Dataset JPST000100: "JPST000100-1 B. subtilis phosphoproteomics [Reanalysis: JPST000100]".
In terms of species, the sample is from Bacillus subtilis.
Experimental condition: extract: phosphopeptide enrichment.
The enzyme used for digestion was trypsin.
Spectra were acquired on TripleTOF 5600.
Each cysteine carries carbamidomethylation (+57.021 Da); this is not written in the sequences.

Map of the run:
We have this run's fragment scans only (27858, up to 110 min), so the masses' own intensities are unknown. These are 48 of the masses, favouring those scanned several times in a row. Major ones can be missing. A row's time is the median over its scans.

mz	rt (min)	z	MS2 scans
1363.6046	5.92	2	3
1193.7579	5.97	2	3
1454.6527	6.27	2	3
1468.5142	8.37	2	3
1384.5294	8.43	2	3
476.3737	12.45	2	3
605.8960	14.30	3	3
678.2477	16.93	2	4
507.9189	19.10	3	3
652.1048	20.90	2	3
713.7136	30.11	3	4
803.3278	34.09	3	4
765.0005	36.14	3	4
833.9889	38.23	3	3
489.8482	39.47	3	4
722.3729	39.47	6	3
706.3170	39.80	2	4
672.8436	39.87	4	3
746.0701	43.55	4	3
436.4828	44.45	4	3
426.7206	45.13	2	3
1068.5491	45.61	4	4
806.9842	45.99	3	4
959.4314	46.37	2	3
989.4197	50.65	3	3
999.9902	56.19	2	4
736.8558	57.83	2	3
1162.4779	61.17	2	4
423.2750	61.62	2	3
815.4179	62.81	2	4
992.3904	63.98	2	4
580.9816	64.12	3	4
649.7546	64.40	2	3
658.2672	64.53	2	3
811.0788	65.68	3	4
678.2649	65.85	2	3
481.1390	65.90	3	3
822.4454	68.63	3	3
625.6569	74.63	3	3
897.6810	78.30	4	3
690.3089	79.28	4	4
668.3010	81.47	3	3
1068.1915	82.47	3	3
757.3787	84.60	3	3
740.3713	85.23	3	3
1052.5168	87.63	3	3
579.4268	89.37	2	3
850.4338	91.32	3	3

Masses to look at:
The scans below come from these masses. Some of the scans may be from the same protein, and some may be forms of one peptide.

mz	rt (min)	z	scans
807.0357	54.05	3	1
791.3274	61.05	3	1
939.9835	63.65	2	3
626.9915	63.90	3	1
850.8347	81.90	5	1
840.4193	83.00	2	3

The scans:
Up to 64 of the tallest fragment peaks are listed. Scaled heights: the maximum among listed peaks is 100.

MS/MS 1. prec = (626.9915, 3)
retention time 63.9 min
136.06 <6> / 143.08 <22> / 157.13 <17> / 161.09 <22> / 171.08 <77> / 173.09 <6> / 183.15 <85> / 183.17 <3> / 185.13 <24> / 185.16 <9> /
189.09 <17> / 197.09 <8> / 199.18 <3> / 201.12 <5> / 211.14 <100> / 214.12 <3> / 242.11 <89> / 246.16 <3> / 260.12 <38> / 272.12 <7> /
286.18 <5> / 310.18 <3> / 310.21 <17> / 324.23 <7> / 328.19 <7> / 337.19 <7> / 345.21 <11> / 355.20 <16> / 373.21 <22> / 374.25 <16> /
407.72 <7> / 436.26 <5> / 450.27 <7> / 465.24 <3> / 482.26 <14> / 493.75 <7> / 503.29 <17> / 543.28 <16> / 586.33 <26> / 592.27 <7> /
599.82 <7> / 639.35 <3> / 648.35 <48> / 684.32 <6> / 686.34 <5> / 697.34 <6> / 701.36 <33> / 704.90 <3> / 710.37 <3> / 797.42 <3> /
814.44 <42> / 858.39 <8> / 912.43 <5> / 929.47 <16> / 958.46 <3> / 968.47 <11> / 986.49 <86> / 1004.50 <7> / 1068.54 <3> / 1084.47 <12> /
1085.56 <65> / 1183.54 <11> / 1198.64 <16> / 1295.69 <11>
Proposed sequence: STALLPLVGDIDT(+79.97)ERAK
Estimated probability: 99%
Matched peaks:
374.25  y3
503.29  y4
1084.47  y9
1183.54  y10
592.27  y10^2
697.34  y12^2
189.09  b2
260.12  b3
373.21  b4
201.12  y2-NH3
586.33  y5-H3PO4
701.36  y6-H3PO4
814.44  y7-H3PO4
407.72  y7-H3PO4^2
929.47  y8-H3PO4
465.24  y8-H3PO4^2
986.49  y9-H3PO4
493.75  y9-H3PO4^2
1085.56  y10-H3PO4
543.28  y10-H3PO4^2
1198.64  y11-H3PO4
599.82  y11-H3PO4^2
1295.69  y12-H3PO4
648.35  y12-H3PO4^2
704.90  y13-H3PO4^2
171.08  b2-H2O
242.11  b3-H2O
355.20  b4-H2O
161.09  a2
345.21  a4
157.13  internal AL-CO
173.09  internal TA
183.15  internal LP-CO
185.13  internal AL
211.14  internal LP
272.12  internal VGD
286.18  internal TAL
310.21  internal PLV
324.23  internal LLP
482.26  internal PLVGD

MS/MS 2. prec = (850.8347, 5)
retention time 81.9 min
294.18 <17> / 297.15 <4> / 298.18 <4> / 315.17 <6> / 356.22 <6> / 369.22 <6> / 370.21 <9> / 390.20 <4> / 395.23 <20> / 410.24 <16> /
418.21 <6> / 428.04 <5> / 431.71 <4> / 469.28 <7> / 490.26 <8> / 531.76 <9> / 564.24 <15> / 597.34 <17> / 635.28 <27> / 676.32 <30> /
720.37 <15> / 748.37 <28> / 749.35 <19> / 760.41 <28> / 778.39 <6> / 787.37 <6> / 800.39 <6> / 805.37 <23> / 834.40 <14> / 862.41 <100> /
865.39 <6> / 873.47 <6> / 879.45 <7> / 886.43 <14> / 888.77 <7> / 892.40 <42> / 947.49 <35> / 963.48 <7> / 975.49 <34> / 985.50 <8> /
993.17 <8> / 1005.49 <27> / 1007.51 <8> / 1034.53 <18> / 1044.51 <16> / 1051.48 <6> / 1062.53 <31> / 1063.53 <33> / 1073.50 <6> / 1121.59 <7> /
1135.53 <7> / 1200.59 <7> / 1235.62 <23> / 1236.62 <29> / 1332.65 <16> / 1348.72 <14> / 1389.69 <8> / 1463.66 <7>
Proposed sequence: DRYEAIGGISPLAKITEEQAHNLEQHLNEIQDEITFK
Estimated probability: 90%
Matched peaks:
294.18  y2
395.23  y3
1236.62  y10
1063.53  y27^3
564.24  b4
635.28  b5
748.37  b6
805.37  b7
862.41  b8
431.71  b8^2
975.49  b9
1062.53  b10
531.76  b10^2
879.45  b24^3
1332.65  y11-NH3
787.37  b7-H2O
1044.51  b10-H2O
720.37  a6
947.49  a9
1034.53  a10
298.18  internal ISP
315.17  internal GGIS
369.22  internal SPLA

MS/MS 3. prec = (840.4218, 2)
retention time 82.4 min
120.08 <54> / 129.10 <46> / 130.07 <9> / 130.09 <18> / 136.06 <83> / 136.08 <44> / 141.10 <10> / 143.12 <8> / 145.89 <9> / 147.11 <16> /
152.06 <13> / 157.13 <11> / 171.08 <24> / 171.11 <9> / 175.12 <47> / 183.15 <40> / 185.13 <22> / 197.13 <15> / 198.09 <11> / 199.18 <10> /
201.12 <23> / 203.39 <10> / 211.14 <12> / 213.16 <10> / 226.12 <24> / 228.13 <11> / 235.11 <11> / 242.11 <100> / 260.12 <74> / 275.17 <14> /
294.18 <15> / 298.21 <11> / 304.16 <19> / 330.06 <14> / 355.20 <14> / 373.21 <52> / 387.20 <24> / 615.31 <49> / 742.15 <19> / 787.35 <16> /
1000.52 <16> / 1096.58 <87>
Proposed sequence: unknown

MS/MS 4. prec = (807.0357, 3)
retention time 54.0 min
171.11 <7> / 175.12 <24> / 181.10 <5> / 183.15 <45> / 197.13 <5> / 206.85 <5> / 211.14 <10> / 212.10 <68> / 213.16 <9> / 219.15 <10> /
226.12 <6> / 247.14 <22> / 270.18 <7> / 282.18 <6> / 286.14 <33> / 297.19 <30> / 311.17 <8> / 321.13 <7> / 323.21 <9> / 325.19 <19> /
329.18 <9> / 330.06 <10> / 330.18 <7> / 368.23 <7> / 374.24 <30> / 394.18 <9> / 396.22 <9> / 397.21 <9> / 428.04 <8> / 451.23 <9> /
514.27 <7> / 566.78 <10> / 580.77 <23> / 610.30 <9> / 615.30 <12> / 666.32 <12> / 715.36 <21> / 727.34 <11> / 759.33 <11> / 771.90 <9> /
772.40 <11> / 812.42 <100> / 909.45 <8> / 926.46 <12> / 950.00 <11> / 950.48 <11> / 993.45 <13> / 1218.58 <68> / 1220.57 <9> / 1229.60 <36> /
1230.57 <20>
Proposed sequence: not identified

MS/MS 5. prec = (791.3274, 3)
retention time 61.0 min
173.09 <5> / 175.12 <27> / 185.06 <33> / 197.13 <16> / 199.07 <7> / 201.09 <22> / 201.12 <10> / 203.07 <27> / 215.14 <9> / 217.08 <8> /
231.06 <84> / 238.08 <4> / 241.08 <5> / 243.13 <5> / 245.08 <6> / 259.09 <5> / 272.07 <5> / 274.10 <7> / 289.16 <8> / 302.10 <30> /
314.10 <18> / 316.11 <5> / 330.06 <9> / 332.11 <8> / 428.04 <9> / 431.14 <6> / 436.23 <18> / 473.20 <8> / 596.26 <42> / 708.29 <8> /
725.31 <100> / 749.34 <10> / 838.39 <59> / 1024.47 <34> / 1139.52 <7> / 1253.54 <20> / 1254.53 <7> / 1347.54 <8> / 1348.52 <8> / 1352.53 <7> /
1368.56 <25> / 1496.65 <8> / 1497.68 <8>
Proposed sequence: DDAEDTDIKDNDWIECFNR isolated at M+1
Estimated probability: 85%
Matched peaks:
175.12  y1
289.16  y2
436.23  y3
596.26  y4
725.31  y5
838.39  y6
1024.47  y7
1253.54  y9
1368.56  y10
1496.65  y11
231.06  b2
302.10  b3
431.14  b4
1347.54  b12
708.29  y5-NH3
203.07  a2
274.10  a3
173.09  internal AE-CO
199.07  internal DT-H2O
201.09  internal AE
215.14  internal IE-CO
217.08  internal DT
243.13  internal IE
245.08  internal ED
314.10  internal DTD-H2O
316.11  internal DAE
332.11  internal DTD
473.20  internal KDND

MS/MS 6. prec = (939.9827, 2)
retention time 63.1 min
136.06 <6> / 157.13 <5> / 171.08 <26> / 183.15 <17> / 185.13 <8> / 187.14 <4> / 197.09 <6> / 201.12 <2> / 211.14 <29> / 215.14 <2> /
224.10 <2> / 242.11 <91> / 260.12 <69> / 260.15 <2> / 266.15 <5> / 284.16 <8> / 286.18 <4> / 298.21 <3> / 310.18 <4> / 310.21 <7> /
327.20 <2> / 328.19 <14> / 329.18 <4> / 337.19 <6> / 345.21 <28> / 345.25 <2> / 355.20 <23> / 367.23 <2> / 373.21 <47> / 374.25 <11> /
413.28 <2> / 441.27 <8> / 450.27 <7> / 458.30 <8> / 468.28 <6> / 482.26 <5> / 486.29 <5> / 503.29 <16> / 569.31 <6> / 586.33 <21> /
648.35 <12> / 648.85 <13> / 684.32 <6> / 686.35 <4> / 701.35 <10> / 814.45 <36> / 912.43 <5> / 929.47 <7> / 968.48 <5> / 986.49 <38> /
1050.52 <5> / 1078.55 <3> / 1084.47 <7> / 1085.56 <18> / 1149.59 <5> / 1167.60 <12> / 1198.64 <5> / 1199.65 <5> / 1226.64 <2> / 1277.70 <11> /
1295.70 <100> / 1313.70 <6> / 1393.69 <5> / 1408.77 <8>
The same neutral mass as scan 1, at another charge. Recurring here: that scan's b3, b4, y3, y4 and y9.
Proposed sequence: STALLPLVGDIDT(+79.97)ERAK
Estimated probability: 98%
Matched peaks:
374.25  y3
503.29  y4
1084.47  y9
1393.69  y12
260.12  b3
373.21  b4
486.29  b5
201.12  y2-NH3
586.33  y5-H3PO4
701.35  y6-H3PO4
814.45  y7-H3PO4
929.47  y8-H3PO4
986.49  y9-H3PO4
1085.56  y10-H3PO4
1198.64  y11-H3PO4
1295.70  y12-H3PO4
648.35  y12-H3PO4^2
1408.77  y13-H3PO4
171.08  b2-H2O
242.11  b3-H2O
355.20  b4-H2O
468.28  b5-H2O
345.21  a4
458.30  a5
157.13  internal AL-CO
183.15  internal LP-CO
185.13  internal AL
211.14  internal LP
286.18  internal TAL
298.21  internal ALL
310.21  internal PLV
367.23  internal PLVG
482.26  internal PLVGD
648.85  y12-H3PO4^2 M+1
1199.65  y11-H3PO4 M+1

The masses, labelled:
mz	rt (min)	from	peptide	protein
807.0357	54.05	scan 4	unknown	-
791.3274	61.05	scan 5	DDAEDTDIKDNDWIECFNR isolated at M+1	narG
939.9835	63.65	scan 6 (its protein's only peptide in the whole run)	STALLPLVGDIDT(+79.97)ERAK	rsbRB (rests on one peptide)
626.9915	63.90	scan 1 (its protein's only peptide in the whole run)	STALLPLVGDIDT(+79.97)ERAK	rsbRB (rests on one peptide)
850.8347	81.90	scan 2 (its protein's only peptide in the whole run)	DRYEAIGGISPLAKITEEQAHNLEQHLNEIQDEITFK	a variant or close relative of cpfC (rests on one peptide)
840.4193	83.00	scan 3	unknown	-